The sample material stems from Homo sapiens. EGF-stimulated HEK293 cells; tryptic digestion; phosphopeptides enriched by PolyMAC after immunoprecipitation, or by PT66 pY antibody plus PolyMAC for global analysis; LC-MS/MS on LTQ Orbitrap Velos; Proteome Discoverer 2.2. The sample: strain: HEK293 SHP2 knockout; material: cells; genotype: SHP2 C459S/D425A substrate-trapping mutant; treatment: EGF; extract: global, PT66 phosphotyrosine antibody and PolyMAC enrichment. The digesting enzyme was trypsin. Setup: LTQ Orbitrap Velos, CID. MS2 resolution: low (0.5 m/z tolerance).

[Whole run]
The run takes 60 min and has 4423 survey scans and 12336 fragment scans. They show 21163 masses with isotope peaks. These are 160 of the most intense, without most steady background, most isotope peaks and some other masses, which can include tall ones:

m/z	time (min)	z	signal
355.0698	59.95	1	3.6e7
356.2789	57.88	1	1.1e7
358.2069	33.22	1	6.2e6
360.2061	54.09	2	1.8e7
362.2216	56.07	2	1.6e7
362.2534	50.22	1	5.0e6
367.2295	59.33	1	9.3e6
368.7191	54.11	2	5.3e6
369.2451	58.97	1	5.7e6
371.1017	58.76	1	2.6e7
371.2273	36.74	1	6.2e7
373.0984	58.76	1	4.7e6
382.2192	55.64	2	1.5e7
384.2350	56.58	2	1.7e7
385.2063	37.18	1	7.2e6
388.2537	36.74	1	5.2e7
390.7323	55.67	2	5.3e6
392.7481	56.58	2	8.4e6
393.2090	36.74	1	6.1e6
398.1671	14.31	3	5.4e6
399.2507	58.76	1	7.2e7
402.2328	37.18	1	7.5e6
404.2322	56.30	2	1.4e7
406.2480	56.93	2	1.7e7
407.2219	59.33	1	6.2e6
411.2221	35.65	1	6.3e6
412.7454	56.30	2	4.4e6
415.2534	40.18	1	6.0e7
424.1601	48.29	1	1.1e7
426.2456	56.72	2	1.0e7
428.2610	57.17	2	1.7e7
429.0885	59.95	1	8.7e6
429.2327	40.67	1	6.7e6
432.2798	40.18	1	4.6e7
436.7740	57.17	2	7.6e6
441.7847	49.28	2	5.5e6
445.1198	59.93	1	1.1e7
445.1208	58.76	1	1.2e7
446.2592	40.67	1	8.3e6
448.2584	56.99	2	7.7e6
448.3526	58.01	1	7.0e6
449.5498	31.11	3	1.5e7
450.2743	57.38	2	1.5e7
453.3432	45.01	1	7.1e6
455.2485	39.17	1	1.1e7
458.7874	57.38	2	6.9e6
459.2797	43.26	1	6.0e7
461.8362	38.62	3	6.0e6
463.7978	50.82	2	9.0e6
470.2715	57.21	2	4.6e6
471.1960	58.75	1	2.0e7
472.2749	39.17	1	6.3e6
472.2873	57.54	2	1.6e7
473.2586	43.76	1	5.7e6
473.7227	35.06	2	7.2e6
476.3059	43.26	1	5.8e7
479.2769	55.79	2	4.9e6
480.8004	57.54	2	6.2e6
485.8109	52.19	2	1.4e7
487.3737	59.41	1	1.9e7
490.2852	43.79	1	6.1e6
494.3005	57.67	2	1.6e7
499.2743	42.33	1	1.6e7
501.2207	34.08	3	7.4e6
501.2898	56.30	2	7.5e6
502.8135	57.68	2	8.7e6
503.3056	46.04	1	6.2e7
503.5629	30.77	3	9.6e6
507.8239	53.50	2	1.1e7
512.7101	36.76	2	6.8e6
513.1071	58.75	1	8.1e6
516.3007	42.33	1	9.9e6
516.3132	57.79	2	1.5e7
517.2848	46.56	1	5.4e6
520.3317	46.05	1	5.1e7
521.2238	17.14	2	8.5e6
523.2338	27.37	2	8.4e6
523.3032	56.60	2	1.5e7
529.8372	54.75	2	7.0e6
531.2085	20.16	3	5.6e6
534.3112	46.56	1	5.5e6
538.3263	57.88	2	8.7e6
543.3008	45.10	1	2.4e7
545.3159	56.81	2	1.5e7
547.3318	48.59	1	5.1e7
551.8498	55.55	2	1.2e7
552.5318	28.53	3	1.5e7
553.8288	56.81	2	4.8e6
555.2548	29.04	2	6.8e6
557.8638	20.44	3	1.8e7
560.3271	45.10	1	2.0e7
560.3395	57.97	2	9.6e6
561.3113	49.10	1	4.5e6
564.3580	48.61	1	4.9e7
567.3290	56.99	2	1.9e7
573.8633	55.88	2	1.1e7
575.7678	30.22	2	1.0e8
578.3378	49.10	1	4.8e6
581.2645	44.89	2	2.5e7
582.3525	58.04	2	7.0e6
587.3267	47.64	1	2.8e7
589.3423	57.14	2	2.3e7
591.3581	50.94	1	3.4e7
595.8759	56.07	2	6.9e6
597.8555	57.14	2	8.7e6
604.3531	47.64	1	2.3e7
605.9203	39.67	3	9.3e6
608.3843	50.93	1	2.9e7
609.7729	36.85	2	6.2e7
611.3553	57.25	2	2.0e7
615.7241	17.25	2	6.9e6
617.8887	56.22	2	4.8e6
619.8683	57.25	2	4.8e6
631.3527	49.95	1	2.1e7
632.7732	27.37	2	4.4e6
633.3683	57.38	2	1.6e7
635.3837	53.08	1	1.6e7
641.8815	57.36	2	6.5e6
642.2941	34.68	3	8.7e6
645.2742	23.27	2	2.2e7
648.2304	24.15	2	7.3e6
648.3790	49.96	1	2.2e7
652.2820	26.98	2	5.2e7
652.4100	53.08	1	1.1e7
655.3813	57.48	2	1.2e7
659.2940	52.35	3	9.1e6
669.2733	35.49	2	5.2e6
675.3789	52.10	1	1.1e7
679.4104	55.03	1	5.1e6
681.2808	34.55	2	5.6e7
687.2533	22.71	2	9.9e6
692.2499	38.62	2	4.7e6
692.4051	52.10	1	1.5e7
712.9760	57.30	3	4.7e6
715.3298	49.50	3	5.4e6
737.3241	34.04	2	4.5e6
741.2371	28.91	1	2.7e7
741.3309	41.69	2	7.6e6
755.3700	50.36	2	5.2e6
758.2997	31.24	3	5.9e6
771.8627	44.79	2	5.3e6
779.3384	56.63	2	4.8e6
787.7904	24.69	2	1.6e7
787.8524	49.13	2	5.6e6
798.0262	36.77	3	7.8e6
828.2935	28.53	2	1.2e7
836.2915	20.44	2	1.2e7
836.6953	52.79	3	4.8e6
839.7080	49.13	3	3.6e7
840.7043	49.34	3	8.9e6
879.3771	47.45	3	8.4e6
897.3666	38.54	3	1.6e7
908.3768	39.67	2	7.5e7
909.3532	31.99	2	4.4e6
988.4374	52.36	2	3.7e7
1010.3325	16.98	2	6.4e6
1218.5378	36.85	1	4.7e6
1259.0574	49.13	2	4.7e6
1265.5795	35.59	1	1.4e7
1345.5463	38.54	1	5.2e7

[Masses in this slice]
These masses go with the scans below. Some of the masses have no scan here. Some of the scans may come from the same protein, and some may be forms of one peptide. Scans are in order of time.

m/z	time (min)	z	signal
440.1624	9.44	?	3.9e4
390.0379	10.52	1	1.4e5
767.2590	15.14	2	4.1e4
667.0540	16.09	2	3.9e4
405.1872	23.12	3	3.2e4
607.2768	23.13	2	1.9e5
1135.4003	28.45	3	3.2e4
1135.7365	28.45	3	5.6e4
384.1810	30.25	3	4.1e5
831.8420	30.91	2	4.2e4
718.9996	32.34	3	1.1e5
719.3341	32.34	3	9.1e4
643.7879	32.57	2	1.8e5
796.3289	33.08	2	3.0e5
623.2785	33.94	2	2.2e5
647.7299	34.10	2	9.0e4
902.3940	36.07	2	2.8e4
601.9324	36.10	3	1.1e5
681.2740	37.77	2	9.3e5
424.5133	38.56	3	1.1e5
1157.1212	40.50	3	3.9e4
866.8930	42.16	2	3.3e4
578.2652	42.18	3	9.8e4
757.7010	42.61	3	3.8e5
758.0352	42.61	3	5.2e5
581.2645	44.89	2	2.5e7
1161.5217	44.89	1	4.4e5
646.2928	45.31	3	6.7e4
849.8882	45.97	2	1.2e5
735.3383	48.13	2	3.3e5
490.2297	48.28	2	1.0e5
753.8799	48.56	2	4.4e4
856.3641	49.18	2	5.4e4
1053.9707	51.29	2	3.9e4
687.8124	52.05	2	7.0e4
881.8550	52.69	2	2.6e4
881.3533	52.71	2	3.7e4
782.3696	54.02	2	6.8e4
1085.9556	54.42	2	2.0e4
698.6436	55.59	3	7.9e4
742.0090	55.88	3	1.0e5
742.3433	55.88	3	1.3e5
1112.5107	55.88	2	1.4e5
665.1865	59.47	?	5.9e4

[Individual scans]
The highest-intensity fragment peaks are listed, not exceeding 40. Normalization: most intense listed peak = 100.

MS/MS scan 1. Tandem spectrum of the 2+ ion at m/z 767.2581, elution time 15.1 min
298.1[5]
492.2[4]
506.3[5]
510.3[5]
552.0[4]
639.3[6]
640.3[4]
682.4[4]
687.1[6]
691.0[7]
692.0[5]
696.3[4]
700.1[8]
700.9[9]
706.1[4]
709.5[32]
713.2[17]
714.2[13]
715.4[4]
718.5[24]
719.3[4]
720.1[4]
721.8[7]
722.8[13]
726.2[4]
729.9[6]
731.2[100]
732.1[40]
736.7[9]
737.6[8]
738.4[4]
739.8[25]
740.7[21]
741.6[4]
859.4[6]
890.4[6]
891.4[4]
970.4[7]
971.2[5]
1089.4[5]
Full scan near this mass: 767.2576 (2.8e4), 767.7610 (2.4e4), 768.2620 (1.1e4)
Peaks accounted for: 506.3 y(4), 859.4 y(7), 1089.4 y(9), 890.4 y(8)-H3PO4, 970.4 y(8)-H2O, 298.1 b(3)-H2O, 718.5 prec-H3PO4^2
Proposed peptide: EGEETEGS(ph)EEDDK
Est. probability: 90%

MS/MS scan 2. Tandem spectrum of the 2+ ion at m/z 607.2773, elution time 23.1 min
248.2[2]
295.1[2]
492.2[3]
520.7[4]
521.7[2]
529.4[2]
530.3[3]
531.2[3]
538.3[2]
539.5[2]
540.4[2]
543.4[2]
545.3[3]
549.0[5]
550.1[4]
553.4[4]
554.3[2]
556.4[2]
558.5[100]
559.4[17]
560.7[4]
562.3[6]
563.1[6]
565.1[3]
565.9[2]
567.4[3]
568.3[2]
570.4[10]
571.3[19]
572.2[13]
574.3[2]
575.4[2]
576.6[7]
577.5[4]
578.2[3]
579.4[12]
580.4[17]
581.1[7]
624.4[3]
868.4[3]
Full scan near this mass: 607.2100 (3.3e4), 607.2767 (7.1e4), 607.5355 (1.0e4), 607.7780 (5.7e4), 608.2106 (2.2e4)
Peaks accounted for: 248.2 y(2), 492.2 y(4), 624.4 b(6)-H3PO4, 868.4 b(8)-H3PO4, 579.4 a(5), 558.5 prec-H3PO4^2
Proposed peptide: RVALS(ph)DDETK
Est. probability: 85%

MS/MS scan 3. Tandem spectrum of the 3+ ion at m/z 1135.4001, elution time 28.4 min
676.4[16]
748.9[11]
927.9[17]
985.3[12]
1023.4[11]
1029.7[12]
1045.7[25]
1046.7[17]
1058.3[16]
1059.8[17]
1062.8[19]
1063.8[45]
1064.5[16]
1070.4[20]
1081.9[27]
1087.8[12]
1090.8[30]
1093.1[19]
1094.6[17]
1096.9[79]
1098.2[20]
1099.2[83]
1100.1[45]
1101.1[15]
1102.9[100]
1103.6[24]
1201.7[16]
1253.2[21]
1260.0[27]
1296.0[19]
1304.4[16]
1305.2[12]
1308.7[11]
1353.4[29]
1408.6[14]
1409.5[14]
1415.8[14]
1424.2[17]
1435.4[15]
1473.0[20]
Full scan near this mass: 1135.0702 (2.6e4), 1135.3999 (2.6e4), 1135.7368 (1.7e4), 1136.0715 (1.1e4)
Peaks accounted for: 676.4 y(6), 985.3 y(17)^2, 1253.2 y(21)^2, 1353.4 y(23)^2, 1435.4 b(12), 1408.6 y(24)-H2O^2, 1102.9 prec-H3PO4^3
Proposed peptide: ALEQQEAESDS(ph)S(ph)DTEEKDDDDDDEEDVGK with an M+1 precursor
Est. probability: 15%
Alternative assignments: ALEQQEAESDSS(ph)DT(ph)EEKDDDDDDEEDVGK with an M+1 precursor (prob. 10%); S(ph)SSSSSSSSSDSDSSSDSQSSSDSSDSESATEEK (prob. 10%); ALEQQEAESDS(ph)SDT(ph)EEKDDDDDDEEDVGK with an M+1 precursor (prob. 5%)

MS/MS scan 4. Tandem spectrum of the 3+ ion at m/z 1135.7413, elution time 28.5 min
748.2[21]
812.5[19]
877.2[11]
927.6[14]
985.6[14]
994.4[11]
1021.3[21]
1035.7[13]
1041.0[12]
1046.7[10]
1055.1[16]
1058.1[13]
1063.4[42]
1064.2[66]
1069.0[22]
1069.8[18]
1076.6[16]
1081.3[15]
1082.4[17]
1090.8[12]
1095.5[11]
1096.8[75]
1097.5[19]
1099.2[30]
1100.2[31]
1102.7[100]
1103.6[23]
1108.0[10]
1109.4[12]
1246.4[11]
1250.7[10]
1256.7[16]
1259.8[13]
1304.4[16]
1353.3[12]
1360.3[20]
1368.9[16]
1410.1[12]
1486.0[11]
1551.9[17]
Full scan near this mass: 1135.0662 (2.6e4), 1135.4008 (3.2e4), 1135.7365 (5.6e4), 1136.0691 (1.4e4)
Peaks accounted for: 1021.3 y(9), 812.5 y(14)^2, 877.2 y(15)^2, 927.6 y(16)^2, 1353.3 y(23)^2, 1551.9 b(27)-H3PO4^2, 1102.7 prec-H3PO4^3
Proposed peptide: ALEQQEAESDS(ph)S(ph)DTEEKDDDDDDEEDVGK with an M+2 precursor
Est. probability: 30%
Alternative assignments: ALEQQEAES(ph)DS(ph)SDTEEKDDDDDDEEDVGK with an M+2 precursor (prob. 20%); ALEQQEAES(ph)DSS(ph)DTEEKDDDDDDEEDVGK with an M+2 precursor (prob. 20%); ALEQQEAESDSS(ph)DT(ph)EEKDDDDDDEEDVGK with an M+2 precursor (prob. 10%)
The site of the modification is ambiguous.

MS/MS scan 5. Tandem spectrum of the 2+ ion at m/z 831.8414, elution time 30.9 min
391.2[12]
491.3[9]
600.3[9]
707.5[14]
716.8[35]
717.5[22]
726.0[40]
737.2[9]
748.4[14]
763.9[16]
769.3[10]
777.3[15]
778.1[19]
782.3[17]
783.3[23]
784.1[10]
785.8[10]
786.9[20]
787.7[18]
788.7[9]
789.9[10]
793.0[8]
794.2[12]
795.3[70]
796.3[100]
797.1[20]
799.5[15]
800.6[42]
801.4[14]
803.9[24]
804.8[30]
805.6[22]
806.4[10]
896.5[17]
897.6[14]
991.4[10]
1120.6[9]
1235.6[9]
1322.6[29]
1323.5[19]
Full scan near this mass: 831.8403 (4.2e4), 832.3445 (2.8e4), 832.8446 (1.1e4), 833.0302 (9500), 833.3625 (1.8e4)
Peaks accounted for: 391.2 y(3), 748.4 y(6), 991.4 y(7), 1120.6 y(8), 1235.6 y(9), 1322.6 y(10), 726.0 y(11)^2, 782.3 y(12)^2, 716.8 y(11)-H2O^2, 1323.5 y(10)+i
Proposed peptide: VLQSDEY(ph)EEVEDK
Est. probability: 99%

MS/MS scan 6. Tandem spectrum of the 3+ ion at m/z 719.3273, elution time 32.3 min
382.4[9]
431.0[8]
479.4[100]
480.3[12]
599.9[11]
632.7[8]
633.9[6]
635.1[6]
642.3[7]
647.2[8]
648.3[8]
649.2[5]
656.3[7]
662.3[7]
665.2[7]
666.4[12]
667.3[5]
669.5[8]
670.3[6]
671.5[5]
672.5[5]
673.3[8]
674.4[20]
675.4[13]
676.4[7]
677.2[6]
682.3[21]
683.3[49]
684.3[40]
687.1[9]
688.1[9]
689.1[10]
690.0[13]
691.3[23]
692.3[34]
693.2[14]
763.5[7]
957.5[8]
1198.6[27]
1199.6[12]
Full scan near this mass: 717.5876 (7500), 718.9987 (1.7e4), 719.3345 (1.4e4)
Peaks accounted for: 666.4 y(6), 763.5 y(7), 382.4 y(7)^2, 431.0 y(8)^2, 957.5 y(9), 479.4 y(9)^2, 687.1 y(13)^2, 682.3 b(5), 1198.6 b(10), 599.9 b(10)^2, 667.3 y(6)+i, 1199.6 b(10)+i
Proposed peptide: Y(ph)STLHTQSAEPPPPPEPAR with an M+1 precursor
Est. probability: 45%
Alternative assignments: Y(ph)STLHTQ(deam)SAEPPPPPEPAR (prob. 10%); YS(ph)TLHTQSAEPPPPPEPAR with an M+1 precursor (prob. 10%); YST(ph)LHTQSAEPPPPPEPAR with an M+1 precursor (prob. 5%)

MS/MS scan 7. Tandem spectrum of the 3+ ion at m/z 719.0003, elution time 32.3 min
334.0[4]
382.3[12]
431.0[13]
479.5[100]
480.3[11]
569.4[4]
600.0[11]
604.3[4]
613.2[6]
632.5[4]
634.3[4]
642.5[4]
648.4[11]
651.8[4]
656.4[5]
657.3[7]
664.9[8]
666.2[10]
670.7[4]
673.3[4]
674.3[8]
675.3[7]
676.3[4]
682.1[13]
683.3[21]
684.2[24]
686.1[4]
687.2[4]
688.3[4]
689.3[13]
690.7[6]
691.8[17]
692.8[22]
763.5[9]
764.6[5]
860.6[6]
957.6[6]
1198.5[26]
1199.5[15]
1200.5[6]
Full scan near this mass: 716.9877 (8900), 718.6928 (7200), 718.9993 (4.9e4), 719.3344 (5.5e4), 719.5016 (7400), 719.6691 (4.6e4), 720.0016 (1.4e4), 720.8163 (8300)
Peaks accounted for: 569.4 y(5), 666.2 y(6), 334.0 y(6)^2, 763.5 y(7), 382.3 y(7)^2, 860.6 y(8), 431.0 y(8)^2, 957.6 y(9), 479.5 y(9)^2, 687.2 y(13)^2, 682.1 b(5), 1198.5 b(10), 600.0 b(10)^2, 648.4 b(11)^2 or y(6)-H2O, 764.6 y(7)+i, 1199.5 b(10)+i
Proposed peptide: Y(ph)STLHTQSAEPPPPPEPAR
Est. probability: 65%
Alternative assignments: YS(ph)TLHTQSAEPPPPPEPAR (prob. 10%); YSTLHTQS(ph)AEPPPPPEPAR (prob. 5%); YST(ph)LHTQSAEPPPPPEPAR (prob. 5%)
The site of the modification is ambiguous.

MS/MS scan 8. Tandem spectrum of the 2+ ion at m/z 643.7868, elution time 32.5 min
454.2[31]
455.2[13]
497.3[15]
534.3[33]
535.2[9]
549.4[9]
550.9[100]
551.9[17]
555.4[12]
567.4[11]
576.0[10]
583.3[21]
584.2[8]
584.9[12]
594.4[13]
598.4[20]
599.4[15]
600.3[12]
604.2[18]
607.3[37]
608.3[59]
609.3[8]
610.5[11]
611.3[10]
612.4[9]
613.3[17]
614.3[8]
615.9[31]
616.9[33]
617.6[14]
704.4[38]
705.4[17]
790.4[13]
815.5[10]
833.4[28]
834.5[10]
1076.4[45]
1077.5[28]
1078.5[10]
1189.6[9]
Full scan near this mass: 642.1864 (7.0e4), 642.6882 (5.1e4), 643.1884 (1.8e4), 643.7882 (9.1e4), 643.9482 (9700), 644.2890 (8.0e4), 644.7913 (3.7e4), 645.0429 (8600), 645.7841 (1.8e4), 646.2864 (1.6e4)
Peaks accounted for: 534.3 y(6), 704.4 y(8), 833.4 y(9), 1076.4 y(10), 1189.6 y(11), 454.2 b(3), 583.3 b(4), 455.2 b(3)+i, 535.2 y(6)+i, 584.2 b(4)+i, 705.4 y(8)+i, 834.5 y(9)+i, 1077.5 y(10)+i
Proposed peptide: PLY(ph)EGLGSGGEK
Est. probability: 90%

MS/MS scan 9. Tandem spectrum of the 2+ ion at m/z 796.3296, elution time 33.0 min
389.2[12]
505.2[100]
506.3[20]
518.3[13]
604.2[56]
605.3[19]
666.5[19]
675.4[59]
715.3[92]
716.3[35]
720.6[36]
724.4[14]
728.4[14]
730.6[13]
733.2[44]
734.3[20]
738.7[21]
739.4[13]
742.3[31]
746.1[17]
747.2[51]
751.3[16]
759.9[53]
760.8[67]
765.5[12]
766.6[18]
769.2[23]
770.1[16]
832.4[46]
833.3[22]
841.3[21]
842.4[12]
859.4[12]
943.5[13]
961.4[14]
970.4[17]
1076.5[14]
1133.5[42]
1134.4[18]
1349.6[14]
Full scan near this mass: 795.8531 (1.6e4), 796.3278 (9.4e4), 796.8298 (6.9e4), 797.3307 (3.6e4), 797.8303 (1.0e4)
Peaks accounted for: 505.2 y(3), 604.2 y(4), 733.2 y(5), 832.4 y(6), 961.4 y(7), 1076.5 y(8), 1133.5 y(9), 1349.6 y(11), 675.4 y(11)^2, 859.4 b(8), 715.3 y(5)-H2O, 742.3 b(7)-H2O, 841.3 b(8)-H2O, 970.4 b(9)-H2O, 506.3 y(3)+i, 605.3 y(4)+i, 716.3 y(5)-H2O+i, 734.3 y(5)+i, 833.3 y(6)+i, 842.4 b(8)-H2O+i, 1134.4 y(9)+i
Proposed peptide: EISEGDEVEVY(ph)SR
Est. probability: 50%
Alternative assignments: EISEGDEVEVYS(ph)R (prob. 45%)
The site of the modification is ambiguous.

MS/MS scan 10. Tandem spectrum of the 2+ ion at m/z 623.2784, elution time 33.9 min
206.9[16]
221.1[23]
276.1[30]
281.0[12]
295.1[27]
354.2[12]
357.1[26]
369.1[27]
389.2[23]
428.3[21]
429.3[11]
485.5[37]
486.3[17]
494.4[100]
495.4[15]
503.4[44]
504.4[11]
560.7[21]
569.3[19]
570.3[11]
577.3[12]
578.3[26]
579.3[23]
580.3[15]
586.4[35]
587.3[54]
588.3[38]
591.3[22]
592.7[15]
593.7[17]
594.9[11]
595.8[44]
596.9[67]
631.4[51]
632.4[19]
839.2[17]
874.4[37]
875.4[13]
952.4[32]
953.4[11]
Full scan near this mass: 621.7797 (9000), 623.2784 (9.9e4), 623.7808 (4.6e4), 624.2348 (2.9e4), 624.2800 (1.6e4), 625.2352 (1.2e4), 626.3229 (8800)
Peaks accounted for: 276.1 y(2), 389.2 y(3), 503.4 y(4), 631.4 y(5), 874.4 y(6), 494.4 y(7)^2, 354.2 b(3)-H2O, 839.2 b(6)-H2O, 952.4 b(7)-H2O, 504.4 y(4)+i, 632.4 y(5)+i, 875.4 y(6)+i
Proposed peptide: EELY(ph)QNLTR
Est. probability: 99%

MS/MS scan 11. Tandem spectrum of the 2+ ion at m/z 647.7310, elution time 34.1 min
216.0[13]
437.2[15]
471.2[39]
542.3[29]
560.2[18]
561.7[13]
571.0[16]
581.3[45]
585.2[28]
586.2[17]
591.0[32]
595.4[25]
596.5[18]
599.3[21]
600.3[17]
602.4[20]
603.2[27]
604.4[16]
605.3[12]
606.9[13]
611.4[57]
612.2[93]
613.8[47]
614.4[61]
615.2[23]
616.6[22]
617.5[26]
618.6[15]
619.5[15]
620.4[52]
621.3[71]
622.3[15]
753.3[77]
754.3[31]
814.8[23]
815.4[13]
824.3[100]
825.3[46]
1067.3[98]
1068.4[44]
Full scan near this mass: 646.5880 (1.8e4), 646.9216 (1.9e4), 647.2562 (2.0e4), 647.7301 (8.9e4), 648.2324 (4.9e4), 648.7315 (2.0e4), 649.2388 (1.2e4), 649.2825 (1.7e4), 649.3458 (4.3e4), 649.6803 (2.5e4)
Peaks accounted for: 581.3 y(3), 753.3 y(5), 824.3 y(6), 1067.3 y(7), 591.0 y(8)^2, 471.2 b(3), 542.3 b(4), 599.3 b(5), 754.3 y(5)+i, 825.3 y(6)+i, 1068.4 y(7)+i
Proposed peptide: NLY(ph)AGDY(ph)YR
Est. probability: 70%
Alternative assignments: NLY(ph)AGDYY(ph)R (prob. 30%)
The site of the modification is ambiguous.

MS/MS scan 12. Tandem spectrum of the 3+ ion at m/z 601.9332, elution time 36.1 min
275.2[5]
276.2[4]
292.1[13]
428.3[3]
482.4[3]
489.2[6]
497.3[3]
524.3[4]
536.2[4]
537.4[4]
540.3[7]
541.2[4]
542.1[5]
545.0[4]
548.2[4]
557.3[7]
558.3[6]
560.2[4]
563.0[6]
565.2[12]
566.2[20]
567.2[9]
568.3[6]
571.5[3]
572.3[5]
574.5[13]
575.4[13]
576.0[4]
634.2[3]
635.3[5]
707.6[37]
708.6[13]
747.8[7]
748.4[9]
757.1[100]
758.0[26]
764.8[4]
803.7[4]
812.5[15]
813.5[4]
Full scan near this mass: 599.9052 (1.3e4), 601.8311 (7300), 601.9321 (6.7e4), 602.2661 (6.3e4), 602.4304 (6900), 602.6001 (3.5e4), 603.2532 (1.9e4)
Peaks accounted for: 635.3 y(5), 748.4 y(6), 707.6 y(11)^2, 757.1 y(12)^2, 292.1 b(2), 764.8 b(12)^2, 275.2 b(2)-NH3
Proposed peptide: YQVGVHY(ph)ELTEEEK
Est. probability: 90%

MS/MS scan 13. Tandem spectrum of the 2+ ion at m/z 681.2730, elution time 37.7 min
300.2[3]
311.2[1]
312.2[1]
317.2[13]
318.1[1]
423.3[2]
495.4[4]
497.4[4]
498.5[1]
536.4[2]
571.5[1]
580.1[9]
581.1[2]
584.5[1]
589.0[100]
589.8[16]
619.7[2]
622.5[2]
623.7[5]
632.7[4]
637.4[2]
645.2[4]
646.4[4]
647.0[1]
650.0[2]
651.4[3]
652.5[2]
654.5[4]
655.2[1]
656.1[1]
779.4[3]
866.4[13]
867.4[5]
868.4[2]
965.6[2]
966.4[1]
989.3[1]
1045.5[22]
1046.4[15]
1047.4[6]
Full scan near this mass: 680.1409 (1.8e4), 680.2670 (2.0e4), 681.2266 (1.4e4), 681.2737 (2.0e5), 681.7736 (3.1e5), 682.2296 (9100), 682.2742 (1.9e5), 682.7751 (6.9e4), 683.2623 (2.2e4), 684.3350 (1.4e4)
Peaks accounted for: no ion series assigned
Proposed peptide: unassigned

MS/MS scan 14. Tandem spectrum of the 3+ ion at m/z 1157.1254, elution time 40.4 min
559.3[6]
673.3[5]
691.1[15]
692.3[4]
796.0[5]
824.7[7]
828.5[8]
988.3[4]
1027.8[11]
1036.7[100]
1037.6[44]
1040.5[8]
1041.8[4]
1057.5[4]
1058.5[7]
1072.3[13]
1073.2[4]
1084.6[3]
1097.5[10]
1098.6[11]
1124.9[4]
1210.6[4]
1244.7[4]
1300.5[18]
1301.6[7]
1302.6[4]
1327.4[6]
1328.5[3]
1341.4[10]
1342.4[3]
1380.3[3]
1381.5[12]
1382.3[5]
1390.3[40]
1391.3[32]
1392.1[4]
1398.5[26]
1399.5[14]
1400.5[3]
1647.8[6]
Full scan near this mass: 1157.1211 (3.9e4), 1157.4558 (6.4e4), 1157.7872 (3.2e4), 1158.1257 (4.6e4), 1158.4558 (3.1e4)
Peaks accounted for: 559.3 y(5), 828.5 y(8), 1040.5 y(10), 1097.5 y(11), 1210.6 y(12), 796.0 y(16)^2, 1647.8 y(17), 1036.7 y(21)^2, 1072.3 y(22)^2, 1390.3 y(28)^2, 1327.4 b(14), 1398.5 b(15), 673.3 b(8)-H2O, 1300.5 b(15)-H3PO4, 1301.6 b(15)-H3PO4+i, 1328.5 b(14)+i, 1399.5 b(15)+i
Proposed peptide: GGGGDM(ox)AEPS(ph)EAGDAPPDDGPPGELGPDGPDGPEEK
Est. probability: 90%

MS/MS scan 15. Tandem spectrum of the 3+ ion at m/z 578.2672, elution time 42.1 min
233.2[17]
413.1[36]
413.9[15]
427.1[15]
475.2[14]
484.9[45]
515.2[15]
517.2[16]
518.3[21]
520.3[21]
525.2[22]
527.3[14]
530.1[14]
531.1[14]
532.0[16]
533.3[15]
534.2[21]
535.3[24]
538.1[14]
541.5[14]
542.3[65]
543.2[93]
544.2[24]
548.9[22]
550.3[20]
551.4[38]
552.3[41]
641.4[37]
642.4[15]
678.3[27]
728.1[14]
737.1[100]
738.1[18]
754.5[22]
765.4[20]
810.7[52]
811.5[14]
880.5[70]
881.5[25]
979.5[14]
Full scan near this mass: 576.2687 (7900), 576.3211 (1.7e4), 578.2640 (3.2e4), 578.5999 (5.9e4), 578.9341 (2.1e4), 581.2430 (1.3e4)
Peaks accounted for: 678.3 y(6), 765.4 y(7), 880.5 y(8), 979.5 y(9), 737.1 y(12)^2, 810.7 y(13)^2, 641.4 b(4), 754.5 b(5), 484.9 b(7)^2, 728.1 y(12)-H2O^2, 233.2 a(2), 642.4 b(4)+i, 881.5 y(8)+i
Proposed peptide: LFY(ph)HIVDSDEVSTK
Est. probability: 99%

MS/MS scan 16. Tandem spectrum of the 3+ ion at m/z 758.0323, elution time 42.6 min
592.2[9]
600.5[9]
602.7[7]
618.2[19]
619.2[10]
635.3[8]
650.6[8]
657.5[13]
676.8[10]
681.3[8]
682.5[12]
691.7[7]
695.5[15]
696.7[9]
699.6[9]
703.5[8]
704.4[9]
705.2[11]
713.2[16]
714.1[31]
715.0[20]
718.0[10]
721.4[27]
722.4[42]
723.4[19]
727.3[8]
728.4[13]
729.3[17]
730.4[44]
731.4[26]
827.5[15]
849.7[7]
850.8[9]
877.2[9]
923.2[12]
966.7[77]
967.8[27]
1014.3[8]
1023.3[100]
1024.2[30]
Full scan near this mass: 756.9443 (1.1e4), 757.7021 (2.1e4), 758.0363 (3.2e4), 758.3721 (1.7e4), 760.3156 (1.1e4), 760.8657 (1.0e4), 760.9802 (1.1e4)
Peaks accounted for: 618.2 y(5), 602.7 y(9)^2, 923.2 y(14)^2, 966.7 y(15)^2, 1023.3 y(16)^2, 592.2 b(10)^2, 714.1 b(11)^2, 877.2 b(14)^2, 827.5 b(13)^2 or y(7)-H2O
Proposed peptide: LLLSEEQRVDY(ph)VQVDEQK with an M+1 precursor
Est. probability: 50%
Alternative assignments: LLLSEEQRVDY(ph)VQVDEQ(deam)K (prob. 25%); LLLSEEQRVDY(ph)VQ(deam)VDEQK (prob. 20%); LLLSEEQ(deam)RVDY(ph)VQVDEQK (prob. 5%)
Deamidation and a 13C precursor both add about 1 Da.

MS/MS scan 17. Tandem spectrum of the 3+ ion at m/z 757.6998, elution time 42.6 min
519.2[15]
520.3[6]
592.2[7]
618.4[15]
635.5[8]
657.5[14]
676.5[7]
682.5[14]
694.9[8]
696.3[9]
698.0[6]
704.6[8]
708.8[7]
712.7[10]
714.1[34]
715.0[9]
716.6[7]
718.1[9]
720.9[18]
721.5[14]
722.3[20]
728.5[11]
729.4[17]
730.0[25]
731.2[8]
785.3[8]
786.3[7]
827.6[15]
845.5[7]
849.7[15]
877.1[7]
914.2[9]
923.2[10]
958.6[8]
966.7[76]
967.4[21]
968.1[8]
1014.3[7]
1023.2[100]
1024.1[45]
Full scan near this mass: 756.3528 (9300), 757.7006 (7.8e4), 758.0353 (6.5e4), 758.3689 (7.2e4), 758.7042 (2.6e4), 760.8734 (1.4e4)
Peaks accounted for: 519.2 y(4), 618.4 y(5), 845.5 y(7), 730.0 y(11)^2, 923.2 y(14)^2, 966.7 y(15)^2, 1023.2 y(16)^2, 682.5 y(16)^3, 714.1 b(11)^2, 827.6 b(13)^2, 877.1 b(14)^2, 729.4 y(6)-NH3, 520.3 y(4)+i
Proposed peptide: LLLSEEQRVDY(ph)VQVDEQK
Est. probability: 90%

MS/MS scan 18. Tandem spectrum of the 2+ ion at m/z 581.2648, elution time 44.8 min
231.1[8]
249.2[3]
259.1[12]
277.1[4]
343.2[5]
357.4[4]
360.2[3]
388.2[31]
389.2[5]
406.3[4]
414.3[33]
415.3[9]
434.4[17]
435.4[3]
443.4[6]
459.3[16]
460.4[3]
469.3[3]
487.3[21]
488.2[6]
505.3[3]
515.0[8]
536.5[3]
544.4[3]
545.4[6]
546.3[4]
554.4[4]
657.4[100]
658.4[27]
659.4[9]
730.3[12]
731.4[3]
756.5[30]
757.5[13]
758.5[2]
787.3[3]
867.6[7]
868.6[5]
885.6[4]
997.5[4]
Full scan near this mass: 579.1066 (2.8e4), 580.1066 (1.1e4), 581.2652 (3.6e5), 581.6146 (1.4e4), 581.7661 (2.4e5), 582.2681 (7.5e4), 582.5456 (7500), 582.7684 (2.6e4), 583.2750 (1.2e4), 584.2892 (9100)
Peaks accounted for: 357.4 y(3), 414.3 y(4), 657.4 y(5), 756.5 y(6), 885.6 y(7), 443.4 y(7)^2, 277.1 b(2), 406.3 b(3), 505.3 b(4), 867.6 y(7)-H2O, 434.4 y(7)-H2O^2, 259.1 b(2)-H2O, 388.2 b(3)-H2O, 487.3 b(4)-H2O, 730.3 b(5)-H2O, 787.3 b(6)-H2O, 997.5 b(8)-H2O, 249.2 a(2), 415.3 y(4)+i, 488.2 b(4)-H2O+i, 658.4 y(5)+i, 757.5 y(6)+i
Proposed peptide: EFEVY(ph)GPIK
Est. probability: 99%

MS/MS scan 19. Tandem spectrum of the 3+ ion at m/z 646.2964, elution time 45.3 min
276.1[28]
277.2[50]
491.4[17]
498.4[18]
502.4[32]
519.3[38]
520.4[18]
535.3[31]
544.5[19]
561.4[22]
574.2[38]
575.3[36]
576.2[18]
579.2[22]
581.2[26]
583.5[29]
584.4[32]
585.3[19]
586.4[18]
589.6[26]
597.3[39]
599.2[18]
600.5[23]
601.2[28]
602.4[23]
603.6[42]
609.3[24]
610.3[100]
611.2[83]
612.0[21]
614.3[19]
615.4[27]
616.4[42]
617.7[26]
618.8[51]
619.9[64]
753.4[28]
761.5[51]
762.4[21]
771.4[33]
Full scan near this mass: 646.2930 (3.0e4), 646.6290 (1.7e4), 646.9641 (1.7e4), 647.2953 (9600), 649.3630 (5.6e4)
Peaks accounted for: 276.1 y(2), 519.3 y(4), 761.5 y(6), 502.4 y(8)^2, 771.4 b(6), 615.4 y(5)-NH3, 753.4 b(6)-H2O, 762.4 y(6)+i
Proposed peptide: ALEY(ph)TIYNQELNETR
Est. probability: 80%
Alternative assignments: ALEYT(ph)IYNQELNETR (prob. 5%)
The site of the modification is ambiguous.

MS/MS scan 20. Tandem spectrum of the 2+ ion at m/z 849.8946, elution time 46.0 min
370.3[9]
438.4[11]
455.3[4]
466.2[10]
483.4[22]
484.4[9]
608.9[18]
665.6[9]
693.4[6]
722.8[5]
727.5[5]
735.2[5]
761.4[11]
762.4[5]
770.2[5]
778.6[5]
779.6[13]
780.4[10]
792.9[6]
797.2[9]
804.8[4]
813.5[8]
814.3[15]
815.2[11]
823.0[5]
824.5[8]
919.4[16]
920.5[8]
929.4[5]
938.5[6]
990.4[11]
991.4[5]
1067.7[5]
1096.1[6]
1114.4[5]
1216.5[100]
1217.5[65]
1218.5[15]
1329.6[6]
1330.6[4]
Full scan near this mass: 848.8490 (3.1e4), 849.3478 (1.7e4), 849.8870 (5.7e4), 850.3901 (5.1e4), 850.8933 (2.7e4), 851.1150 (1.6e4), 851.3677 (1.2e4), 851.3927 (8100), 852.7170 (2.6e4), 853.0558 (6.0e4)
Peaks accounted for: 761.4 y(5), 919.4 y(7), 990.4 y(8), 1216.5 y(10), 608.9 y(10)^2, 1329.6 y(11), 665.6 y(11)^2, 814.3 y(14)^2, 370.3 b(4), 483.4 b(5), 938.5 b(10), 466.2 b(5)-NH3, 455.3 a(5), 484.4 b(5)+i, 991.4 y(8)+i, 1217.5 y(10)+i, 1330.6 y(11)+i
Proposed peptide: AALNLPEAASY(ph)DEVR
Est. probability: 98%

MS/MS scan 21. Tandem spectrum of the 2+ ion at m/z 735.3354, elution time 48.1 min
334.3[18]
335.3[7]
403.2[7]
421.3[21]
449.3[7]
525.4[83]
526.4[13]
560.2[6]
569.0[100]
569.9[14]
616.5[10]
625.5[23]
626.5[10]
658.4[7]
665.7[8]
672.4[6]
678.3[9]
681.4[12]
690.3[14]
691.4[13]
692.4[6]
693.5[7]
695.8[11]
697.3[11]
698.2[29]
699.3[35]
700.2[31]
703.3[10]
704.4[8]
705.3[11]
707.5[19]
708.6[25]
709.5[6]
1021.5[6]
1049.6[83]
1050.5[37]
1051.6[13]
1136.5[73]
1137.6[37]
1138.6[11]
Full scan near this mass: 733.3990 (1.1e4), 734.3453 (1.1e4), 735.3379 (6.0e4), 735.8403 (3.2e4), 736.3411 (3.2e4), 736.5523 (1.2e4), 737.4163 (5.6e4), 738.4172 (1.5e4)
Peaks accounted for: 449.3 y(4), 1049.6 y(8), 525.4 y(8)^2, 1136.5 y(9), 569.0 y(9)^2, 625.5 y(10)^2, 334.3 b(3), 421.3 b(4), 1021.5 b(8), 616.5 y(10)-H2O^2, 403.2 b(4)-H2O, 1050.5 y(8)+i, 1137.6 y(9)+i
Proposed peptide: GYISPY(ph)FINTSK
Est. probability: 99%

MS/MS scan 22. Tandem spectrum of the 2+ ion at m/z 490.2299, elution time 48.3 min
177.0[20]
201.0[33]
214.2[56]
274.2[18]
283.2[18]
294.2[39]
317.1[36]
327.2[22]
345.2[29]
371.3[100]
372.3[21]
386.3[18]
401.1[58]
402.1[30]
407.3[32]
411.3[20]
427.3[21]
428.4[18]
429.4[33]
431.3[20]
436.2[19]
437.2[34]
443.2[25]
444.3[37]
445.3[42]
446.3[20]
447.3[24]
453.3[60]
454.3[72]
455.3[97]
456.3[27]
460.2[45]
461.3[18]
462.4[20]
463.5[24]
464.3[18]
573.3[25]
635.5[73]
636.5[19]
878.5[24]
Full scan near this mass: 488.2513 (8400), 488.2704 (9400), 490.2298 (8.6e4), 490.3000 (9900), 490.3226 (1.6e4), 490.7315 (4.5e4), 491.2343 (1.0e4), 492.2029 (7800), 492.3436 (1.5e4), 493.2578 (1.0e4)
Peaks accounted for: 294.2 y(2), 407.3 y(3), 635.5 y(5), 878.5 y(6), 345.2 b(2), 460.2 b(3), 573.3 b(4), 327.2 b(2)-H2O, 317.1 a(2), 461.3 b(3)+i, 636.5 y(5)+i
Proposed peptide: TY(ph)DLLFK
Est. probability: 99%

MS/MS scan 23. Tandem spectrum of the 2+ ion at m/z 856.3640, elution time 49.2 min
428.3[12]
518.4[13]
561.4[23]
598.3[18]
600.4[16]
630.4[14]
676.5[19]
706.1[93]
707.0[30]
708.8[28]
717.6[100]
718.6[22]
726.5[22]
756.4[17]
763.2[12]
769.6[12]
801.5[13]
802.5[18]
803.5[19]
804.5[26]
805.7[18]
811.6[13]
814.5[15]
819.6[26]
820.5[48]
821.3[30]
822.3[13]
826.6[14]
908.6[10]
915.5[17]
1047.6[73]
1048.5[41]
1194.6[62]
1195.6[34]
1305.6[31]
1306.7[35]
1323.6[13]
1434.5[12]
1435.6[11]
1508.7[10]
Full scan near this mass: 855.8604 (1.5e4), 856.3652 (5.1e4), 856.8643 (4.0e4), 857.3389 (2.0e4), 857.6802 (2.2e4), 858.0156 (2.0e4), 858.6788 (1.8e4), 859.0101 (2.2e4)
Peaks accounted for: 561.4 y(5), 676.5 y(6), 804.5 y(7), 1047.6 y(8), 1194.6 y(9), 1323.6 y(10), 726.5 y(11)^2, 518.4 b(4), 908.6 b(6), 1508.7 b(11), 428.3 y(4)-H2O, 717.6 y(11)-H2O^2, 1048.5 y(8)+i, 1195.6 y(9)+i
Proposed peptide: FLQEFY(ph)QDDELGK
Est. probability: 99%

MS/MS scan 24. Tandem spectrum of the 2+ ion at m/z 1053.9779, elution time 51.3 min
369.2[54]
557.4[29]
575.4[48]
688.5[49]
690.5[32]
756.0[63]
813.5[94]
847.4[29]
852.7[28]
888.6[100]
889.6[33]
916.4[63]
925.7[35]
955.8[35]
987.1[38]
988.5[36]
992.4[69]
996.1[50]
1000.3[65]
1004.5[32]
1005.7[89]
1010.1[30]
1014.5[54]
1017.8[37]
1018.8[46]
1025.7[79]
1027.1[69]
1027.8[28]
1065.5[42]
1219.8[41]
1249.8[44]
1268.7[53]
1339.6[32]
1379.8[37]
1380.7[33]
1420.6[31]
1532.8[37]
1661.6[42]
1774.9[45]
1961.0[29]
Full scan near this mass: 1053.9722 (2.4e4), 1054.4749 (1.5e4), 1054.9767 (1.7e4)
Peaks accounted for: 575.4 y(5), 688.5 y(6), 888.6 y(8), 1025.7 y(9), 1268.7 y(10), 756.0 y(12)^2, 813.5 y(13)^2, 369.2 b(3), 1532.8 b(12), 1661.6 b(13), 1774.9 b(14), 1961.0 b(16), 557.4 y(5)-H2O, 889.6 y(8)+i
Proposed peptide: (pyro)-QEQIDNQY(ph)HSLLELGEK
Est. probability: 99%

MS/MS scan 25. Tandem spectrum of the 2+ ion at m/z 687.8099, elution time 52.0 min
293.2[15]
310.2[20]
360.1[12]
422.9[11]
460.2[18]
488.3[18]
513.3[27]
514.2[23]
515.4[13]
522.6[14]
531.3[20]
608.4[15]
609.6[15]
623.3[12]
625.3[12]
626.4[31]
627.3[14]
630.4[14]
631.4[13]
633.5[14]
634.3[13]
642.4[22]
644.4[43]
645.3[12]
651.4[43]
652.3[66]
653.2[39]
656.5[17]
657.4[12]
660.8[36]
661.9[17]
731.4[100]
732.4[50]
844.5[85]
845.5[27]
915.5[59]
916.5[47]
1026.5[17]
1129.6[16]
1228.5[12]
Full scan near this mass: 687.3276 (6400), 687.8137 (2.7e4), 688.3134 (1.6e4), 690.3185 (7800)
Peaks accounted for: 488.3 y(4), 731.4 y(5), 844.5 y(6), 422.9 y(6)^2, 915.5 y(7), 522.6 y(8)^2, 630.4 y(10)^2, 460.2 b(4), 531.3 b(5), 644.4 b(6), 1129.6 b(9), 1228.5 b(10), 1026.5 y(8)-NH3, 513.3 b(5)-H2O, 626.4 b(6)-H2O, 645.3 b(6)+i, 732.4 y(5)+i, 845.5 y(6)+i
Proposed peptide: DSEQALY(ph)ELVK
Est. probability: 99%

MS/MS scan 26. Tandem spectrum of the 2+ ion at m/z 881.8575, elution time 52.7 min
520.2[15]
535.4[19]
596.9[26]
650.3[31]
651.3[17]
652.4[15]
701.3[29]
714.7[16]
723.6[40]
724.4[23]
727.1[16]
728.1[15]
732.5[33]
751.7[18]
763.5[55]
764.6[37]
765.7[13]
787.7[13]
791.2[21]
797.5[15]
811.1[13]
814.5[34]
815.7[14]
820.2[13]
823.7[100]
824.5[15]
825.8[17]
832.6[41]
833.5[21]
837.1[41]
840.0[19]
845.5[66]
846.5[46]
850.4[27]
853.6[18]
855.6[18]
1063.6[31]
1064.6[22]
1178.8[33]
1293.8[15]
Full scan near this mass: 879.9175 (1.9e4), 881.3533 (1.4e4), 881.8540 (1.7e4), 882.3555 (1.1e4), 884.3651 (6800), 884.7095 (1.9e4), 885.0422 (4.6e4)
Peaks accounted for: 535.4 y(4), 650.3 y(5), 763.5 y(6), 1063.6 y(8), 1178.8 y(9), 1293.8 y(10), 732.5 y(12)-H3PO4^2, 832.6 prec-H3PO4^2, 651.3 y(5)+i, 1064.6 y(8)+i
Proposed peptide: LSS(ph)TDDGY(ph)IDLQFK with an M+1 precursor
Est. probability: 45%
Alternative assignments: LS(ph)STDDGY(ph)IDLQFK with an M+1 precursor (prob. 35%); LSST(ph)DDGY(ph)IDLQFK with an M+1 precursor (prob. 10%)
The site of the modification is ambiguous.

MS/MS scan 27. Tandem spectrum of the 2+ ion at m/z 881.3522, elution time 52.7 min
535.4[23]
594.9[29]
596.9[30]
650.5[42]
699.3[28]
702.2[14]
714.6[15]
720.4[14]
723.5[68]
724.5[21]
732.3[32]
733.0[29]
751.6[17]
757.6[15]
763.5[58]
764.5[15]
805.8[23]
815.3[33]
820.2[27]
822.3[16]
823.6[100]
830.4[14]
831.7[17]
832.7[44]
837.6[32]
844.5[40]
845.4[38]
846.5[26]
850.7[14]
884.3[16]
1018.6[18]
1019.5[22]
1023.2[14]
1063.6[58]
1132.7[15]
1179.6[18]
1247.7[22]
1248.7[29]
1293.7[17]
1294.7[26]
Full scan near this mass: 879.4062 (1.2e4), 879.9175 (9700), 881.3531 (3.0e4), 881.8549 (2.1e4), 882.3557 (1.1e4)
Peaks accounted for: 535.4 y(4), 650.5 y(5), 763.5 y(6), 1063.6 y(8), 1293.7 y(10), 699.3 b(6), 732.3 y(12)-H3PO4^2, 832.7 prec-H3PO4^2, 764.5 y(6)+i
Proposed peptide: LSS(ph)TDDGY(ph)IDLQFK
Est. probability: 55%
Alternative assignments: LS(ph)STDDGY(ph)IDLQFK (prob. 20%); LSST(ph)DDGY(ph)IDLQFK (prob. 15%)
The site of the modification is ambiguous.

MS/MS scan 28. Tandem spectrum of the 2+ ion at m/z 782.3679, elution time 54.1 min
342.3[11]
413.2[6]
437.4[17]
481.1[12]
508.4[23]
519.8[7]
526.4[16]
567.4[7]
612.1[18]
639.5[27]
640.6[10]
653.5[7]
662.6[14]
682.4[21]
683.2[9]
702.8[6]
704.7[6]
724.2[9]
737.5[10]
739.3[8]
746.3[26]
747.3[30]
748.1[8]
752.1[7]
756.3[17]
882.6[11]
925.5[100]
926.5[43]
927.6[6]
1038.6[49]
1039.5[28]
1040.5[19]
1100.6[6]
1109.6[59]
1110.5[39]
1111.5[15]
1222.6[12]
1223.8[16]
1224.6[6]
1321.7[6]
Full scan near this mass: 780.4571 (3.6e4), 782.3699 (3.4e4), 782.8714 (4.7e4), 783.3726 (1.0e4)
Peaks accounted for: 567.4 y(4), 682.4 y(5), 925.5 y(6), 1038.6 y(7), 519.8 y(7)^2, 1109.6 y(8), 1222.6 y(9), 612.1 y(9)^2, 1321.7 y(10), 342.3 b(3), 526.4 b(5), 639.5 b(6), 882.6 b(7), 437.4 b(4)-H2O, 508.4 b(5)-H2O, 640.6 b(6)+i, 683.2 y(5)+i, 926.5 y(6)+i, 1039.5 y(7)+i, 1110.5 y(8)+i
Proposed peptide: ELVLALY(ph)DYQEK
Est. probability: 99%

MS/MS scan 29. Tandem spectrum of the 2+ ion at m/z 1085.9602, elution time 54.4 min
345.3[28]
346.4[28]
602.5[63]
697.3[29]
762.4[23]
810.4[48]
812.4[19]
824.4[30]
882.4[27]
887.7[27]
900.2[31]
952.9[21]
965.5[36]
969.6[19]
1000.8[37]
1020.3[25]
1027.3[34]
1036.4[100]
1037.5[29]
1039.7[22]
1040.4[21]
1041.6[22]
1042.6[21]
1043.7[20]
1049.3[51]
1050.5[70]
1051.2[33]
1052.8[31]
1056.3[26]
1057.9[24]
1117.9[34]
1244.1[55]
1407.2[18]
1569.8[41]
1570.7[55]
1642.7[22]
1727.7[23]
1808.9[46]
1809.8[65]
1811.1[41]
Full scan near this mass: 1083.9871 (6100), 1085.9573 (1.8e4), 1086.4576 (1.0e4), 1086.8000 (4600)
Peaks accounted for: 345.3 y(3), 602.5 y(6), 887.7 y(9), 1117.9 y(11), 697.3 b(5), 810.4 b(6), 1569.8 b(13), 1727.7 b(15), 1036.4 b(8)-H2O, 1808.9 b(16)-H2O, 1809.8 b(16)-NH3
Proposed peptide: (pyro)-QNLY(ph)DLDEDDDGIASVPTK
Est. probability: 90%

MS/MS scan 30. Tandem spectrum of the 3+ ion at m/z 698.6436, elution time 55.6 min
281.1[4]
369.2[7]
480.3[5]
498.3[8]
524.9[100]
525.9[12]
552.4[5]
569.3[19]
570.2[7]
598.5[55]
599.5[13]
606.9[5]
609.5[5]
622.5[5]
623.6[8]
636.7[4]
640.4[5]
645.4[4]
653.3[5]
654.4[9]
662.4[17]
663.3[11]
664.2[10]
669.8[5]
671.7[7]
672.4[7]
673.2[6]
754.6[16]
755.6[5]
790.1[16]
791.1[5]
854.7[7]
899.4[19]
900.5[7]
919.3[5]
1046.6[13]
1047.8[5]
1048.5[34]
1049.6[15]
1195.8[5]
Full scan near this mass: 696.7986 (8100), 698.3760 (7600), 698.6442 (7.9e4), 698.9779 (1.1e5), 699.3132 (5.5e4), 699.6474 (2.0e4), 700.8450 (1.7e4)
Peaks accounted for: 480.3 y(4), 609.5 y(5), 1048.5 y(8), 524.9 y(8)^2, 598.5 y(9)^2, 662.4 y(10)^2, 754.6 y(12)^2, 790.1 y(13)^2, 854.7 y(14)^2, 919.3 y(15)^2, 899.4 b(8), 1046.6 b(9), 653.3 y(10)-H2O^2, 369.2 b(3)-H2O, 498.3 b(4)-H2O, 569.3 b(5)-H2O, 672.4 a(6), 900.5 b(8)+i, 1049.6 y(8)+i
Proposed peptide: EQEEAIAQFPY(ph)VEFTGR
Est. probability: 99%

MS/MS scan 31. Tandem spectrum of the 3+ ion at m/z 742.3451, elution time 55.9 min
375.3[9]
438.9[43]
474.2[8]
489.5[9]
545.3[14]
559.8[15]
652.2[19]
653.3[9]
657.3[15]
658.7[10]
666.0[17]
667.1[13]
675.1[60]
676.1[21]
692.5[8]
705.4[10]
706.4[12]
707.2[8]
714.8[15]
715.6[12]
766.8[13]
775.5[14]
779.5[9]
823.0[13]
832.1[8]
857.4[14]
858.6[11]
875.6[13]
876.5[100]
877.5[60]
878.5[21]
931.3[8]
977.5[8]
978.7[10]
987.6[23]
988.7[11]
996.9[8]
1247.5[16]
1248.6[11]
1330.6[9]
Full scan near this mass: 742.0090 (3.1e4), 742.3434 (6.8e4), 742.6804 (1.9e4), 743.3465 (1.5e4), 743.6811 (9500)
Peaks accounted for: 375.3 y(3), 545.3 y(5), 779.5 y(7), 876.5 y(8), 438.9 y(8)^2, 977.5 y(9), 489.5 y(9)^2, 775.5 y(13)^2, 832.1 y(14)^2, 996.9 y(17)^2, 559.8 b(9)^2, 1247.5 b(10), 823.0 y(14)-H2O^2, 987.6 y(17)-H2O^2, 657.3 b(6)-H2O, 857.4 b(8)-H2O, 666.0 b(11)-H2O^2, 675.1 b(11)^2 or y(11)^2, 877.5 y(8)+i, 1248.6 b(10)+i
Proposed peptide: MTLDTLSIY(ph)ETPSM(ox)GLLDK with an M+1 precursor
Est. probability: 90%
Alternative assignments: MTLDTLS(ph)IYETPSM(ox)GLLDK with an M+1 precursor (prob. 10%)
The site of the modification is ambiguous.

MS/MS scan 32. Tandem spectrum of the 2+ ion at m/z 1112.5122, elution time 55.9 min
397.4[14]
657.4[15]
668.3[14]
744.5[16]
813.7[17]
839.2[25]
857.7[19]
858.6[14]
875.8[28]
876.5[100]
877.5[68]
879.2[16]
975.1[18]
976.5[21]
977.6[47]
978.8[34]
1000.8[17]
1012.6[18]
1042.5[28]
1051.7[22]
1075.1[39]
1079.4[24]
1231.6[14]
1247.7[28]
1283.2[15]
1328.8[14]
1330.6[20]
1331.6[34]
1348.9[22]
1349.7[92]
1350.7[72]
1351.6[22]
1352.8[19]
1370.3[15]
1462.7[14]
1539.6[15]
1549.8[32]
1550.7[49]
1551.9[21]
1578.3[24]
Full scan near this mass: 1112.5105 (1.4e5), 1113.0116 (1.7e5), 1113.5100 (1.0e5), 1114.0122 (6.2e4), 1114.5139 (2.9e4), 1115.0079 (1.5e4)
Peaks accounted for: 876.5 y(8), 977.6 y(9), 1349.7 y(11), 1462.7 y(12), 1549.8 y(13), 875.8 b(8), 1247.7 b(10), 1348.9 b(11), 657.4 b(6)-H2O, 744.5 b(7)-H2O, 857.7 b(8)-H2O, 877.5 y(8)+i, 978.8 y(9)+i, 1350.7 y(11)+i
Proposed peptide: MTLDTLSIY(ph)ETPSM(ox)GLLDK
Est. probability: 90%

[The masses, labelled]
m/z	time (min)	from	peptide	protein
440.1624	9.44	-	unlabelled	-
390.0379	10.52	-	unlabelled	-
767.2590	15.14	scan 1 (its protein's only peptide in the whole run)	EGEETEGS(ph)EEDDK	NASP (rests on one peptide)
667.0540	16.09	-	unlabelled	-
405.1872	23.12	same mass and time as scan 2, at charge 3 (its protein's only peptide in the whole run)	RVALS(ph)DDETK	POLD3 (rests on one peptide)
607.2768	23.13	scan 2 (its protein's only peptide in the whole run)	RVALS(ph)DDETK	POLD3 (rests on one peptide)
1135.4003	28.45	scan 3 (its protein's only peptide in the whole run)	ALEQQEAESDS(ph)S(ph)DTEEKDDDDDDEEDVGK with an M+1 precursor (only a guess)	MAK16, if the peptide is right (rests on one peptide)
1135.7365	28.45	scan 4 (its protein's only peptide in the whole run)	ALEQQEAESDS(ph)S(ph)DTEEKDDDDDDEEDVGK with an M+2 precursor (only a guess)	MAK16, if the peptide is right (rests on one peptide)
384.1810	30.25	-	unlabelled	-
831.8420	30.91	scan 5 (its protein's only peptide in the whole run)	VLQSDEY(ph)EEVEDK	IPO8 (rests on one peptide)
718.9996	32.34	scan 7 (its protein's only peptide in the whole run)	Y(ph)STLHTQSAEPPPPPEPAR (site uncertain)	CD99L2 (rests on one peptide)
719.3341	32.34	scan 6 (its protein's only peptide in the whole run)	Y(ph)STLHTQSAEPPPPPEPAR with an M+1 precursor (only a guess)	CD99L2, if the peptide is right (rests on one peptide)
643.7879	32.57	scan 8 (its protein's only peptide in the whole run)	PLY(ph)EGLGSGGEK	ACTR10 (rests on one peptide)
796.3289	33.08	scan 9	EISEGDEVEVY(ph)SR (site uncertain)	FXR1
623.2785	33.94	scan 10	EELY(ph)QNLTR	SPTAN1 (or a close relative)
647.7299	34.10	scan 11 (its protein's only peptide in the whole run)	NLY(ph)AGDY(ph)YR (site uncertain)	DDR1 (rests on one peptide)
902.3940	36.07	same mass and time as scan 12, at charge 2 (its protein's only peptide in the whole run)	YQVGVHY(ph)ELTEEEK	DYNC1H1 (rests on one peptide)
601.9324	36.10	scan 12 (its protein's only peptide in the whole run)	YQVGVHY(ph)ELTEEEK	DYNC1H1 (rests on one peptide)
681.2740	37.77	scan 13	unlabelled	-
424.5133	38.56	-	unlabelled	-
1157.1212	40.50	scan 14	GGGGDM(ox)AEPS(ph)EAGDAPPDDGPPGELGPDGPDGPEEK	SNRNP70
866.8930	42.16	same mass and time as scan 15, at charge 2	LFY(ph)HIVDSDEVSTK	SMC3
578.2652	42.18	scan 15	LFY(ph)HIVDSDEVSTK	SMC3
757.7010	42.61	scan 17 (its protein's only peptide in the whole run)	LLLSEEQRVDY(ph)VQVDEQK	GAB3 (rests on one peptide)
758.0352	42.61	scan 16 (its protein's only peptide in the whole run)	LLLSEEQRVDY(ph)VQVDEQK with an M+1 precursor (uncertain)	GAB3 (rests on one peptide)
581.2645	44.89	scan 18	EFEVY(ph)GPIK	SNRNP70
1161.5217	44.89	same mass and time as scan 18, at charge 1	EFEVY(ph)GPIK	SNRNP70
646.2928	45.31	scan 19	ALEY(ph)TIYNQELNETR (site uncertain)	SMC3
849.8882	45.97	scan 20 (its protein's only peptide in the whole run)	AALNLPEAASY(ph)DEVR	POLR1A (rests on one peptide)
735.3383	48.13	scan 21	GYISPY(ph)FINTSK	HSPD1
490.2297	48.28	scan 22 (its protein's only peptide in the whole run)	TY(ph)DLLFK	RAB10 (rests on one peptide)
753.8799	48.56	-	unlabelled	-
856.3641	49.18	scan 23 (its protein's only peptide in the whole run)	FLQEFY(ph)QDDELGK	MCM7 (rests on one peptide)
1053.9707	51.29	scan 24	(pyro)-QEQIDNQY(ph)HSLLELGEK	SPTAN1
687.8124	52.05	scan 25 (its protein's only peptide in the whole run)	DSEQALY(ph)ELVK	MIER2 (rests on one peptide)
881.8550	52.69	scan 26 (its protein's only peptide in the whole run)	LSS(ph)TDDGY(ph)IDLQFK with an M+1 precursor (site uncertain)	TMEM230 (rests on one peptide)
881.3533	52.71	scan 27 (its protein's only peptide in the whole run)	LSS(ph)TDDGY(ph)IDLQFK (site uncertain)	TMEM230 (rests on one peptide)
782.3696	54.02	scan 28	ELVLALY(ph)DYQEK	SPTAN1 (or a close relative)
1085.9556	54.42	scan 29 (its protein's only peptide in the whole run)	(pyro)-QNLY(ph)DLDEDDDGIASVPTK	POLDIP3 (rests on one peptide)
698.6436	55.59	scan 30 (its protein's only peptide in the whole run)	EQEEAIAQFPY(ph)VEFTGR	TMEM106C (rests on one peptide)
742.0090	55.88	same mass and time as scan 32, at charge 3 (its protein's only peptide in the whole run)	MTLDTLSIY(ph)ETPSM(ox)GLLDK	EIF3B (rests on one peptide)
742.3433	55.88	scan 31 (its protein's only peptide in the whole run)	MTLDTLSIY(ph)ETPSM(ox)GLLDK with an M+1 precursor (site uncertain)	EIF3B (rests on one peptide)
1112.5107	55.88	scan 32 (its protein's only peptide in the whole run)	MTLDTLSIY(ph)ETPSM(ox)GLLDK	EIF3B (rests on one peptide)
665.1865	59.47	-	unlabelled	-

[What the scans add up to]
- Scans 10, 24 and 28: 3 peptides of Isoform 3 of Spectrin alpha chain, non-erythrocytic 1 (SPTAN1, Q13813-3). These scans cover residues 970-981, 1046-1062 and 2407-2415 of its 2452 residues. 2 of the peptides could also come from a close relative.
- Scans 14 and 18: 2 peptides of U1 small nuclear ribonucleoprotein 70 kDa (SNRNP70, P08621). These scans cover residues 122-130 and 311-346 of its 437 residues.
- Scans 15 and 19: 2 peptides of Structural maintenance of chromosomes protein 3 (SMC3, Q9UQE7). These scans cover residues 222-236 and 558-571 of its 1217 residues.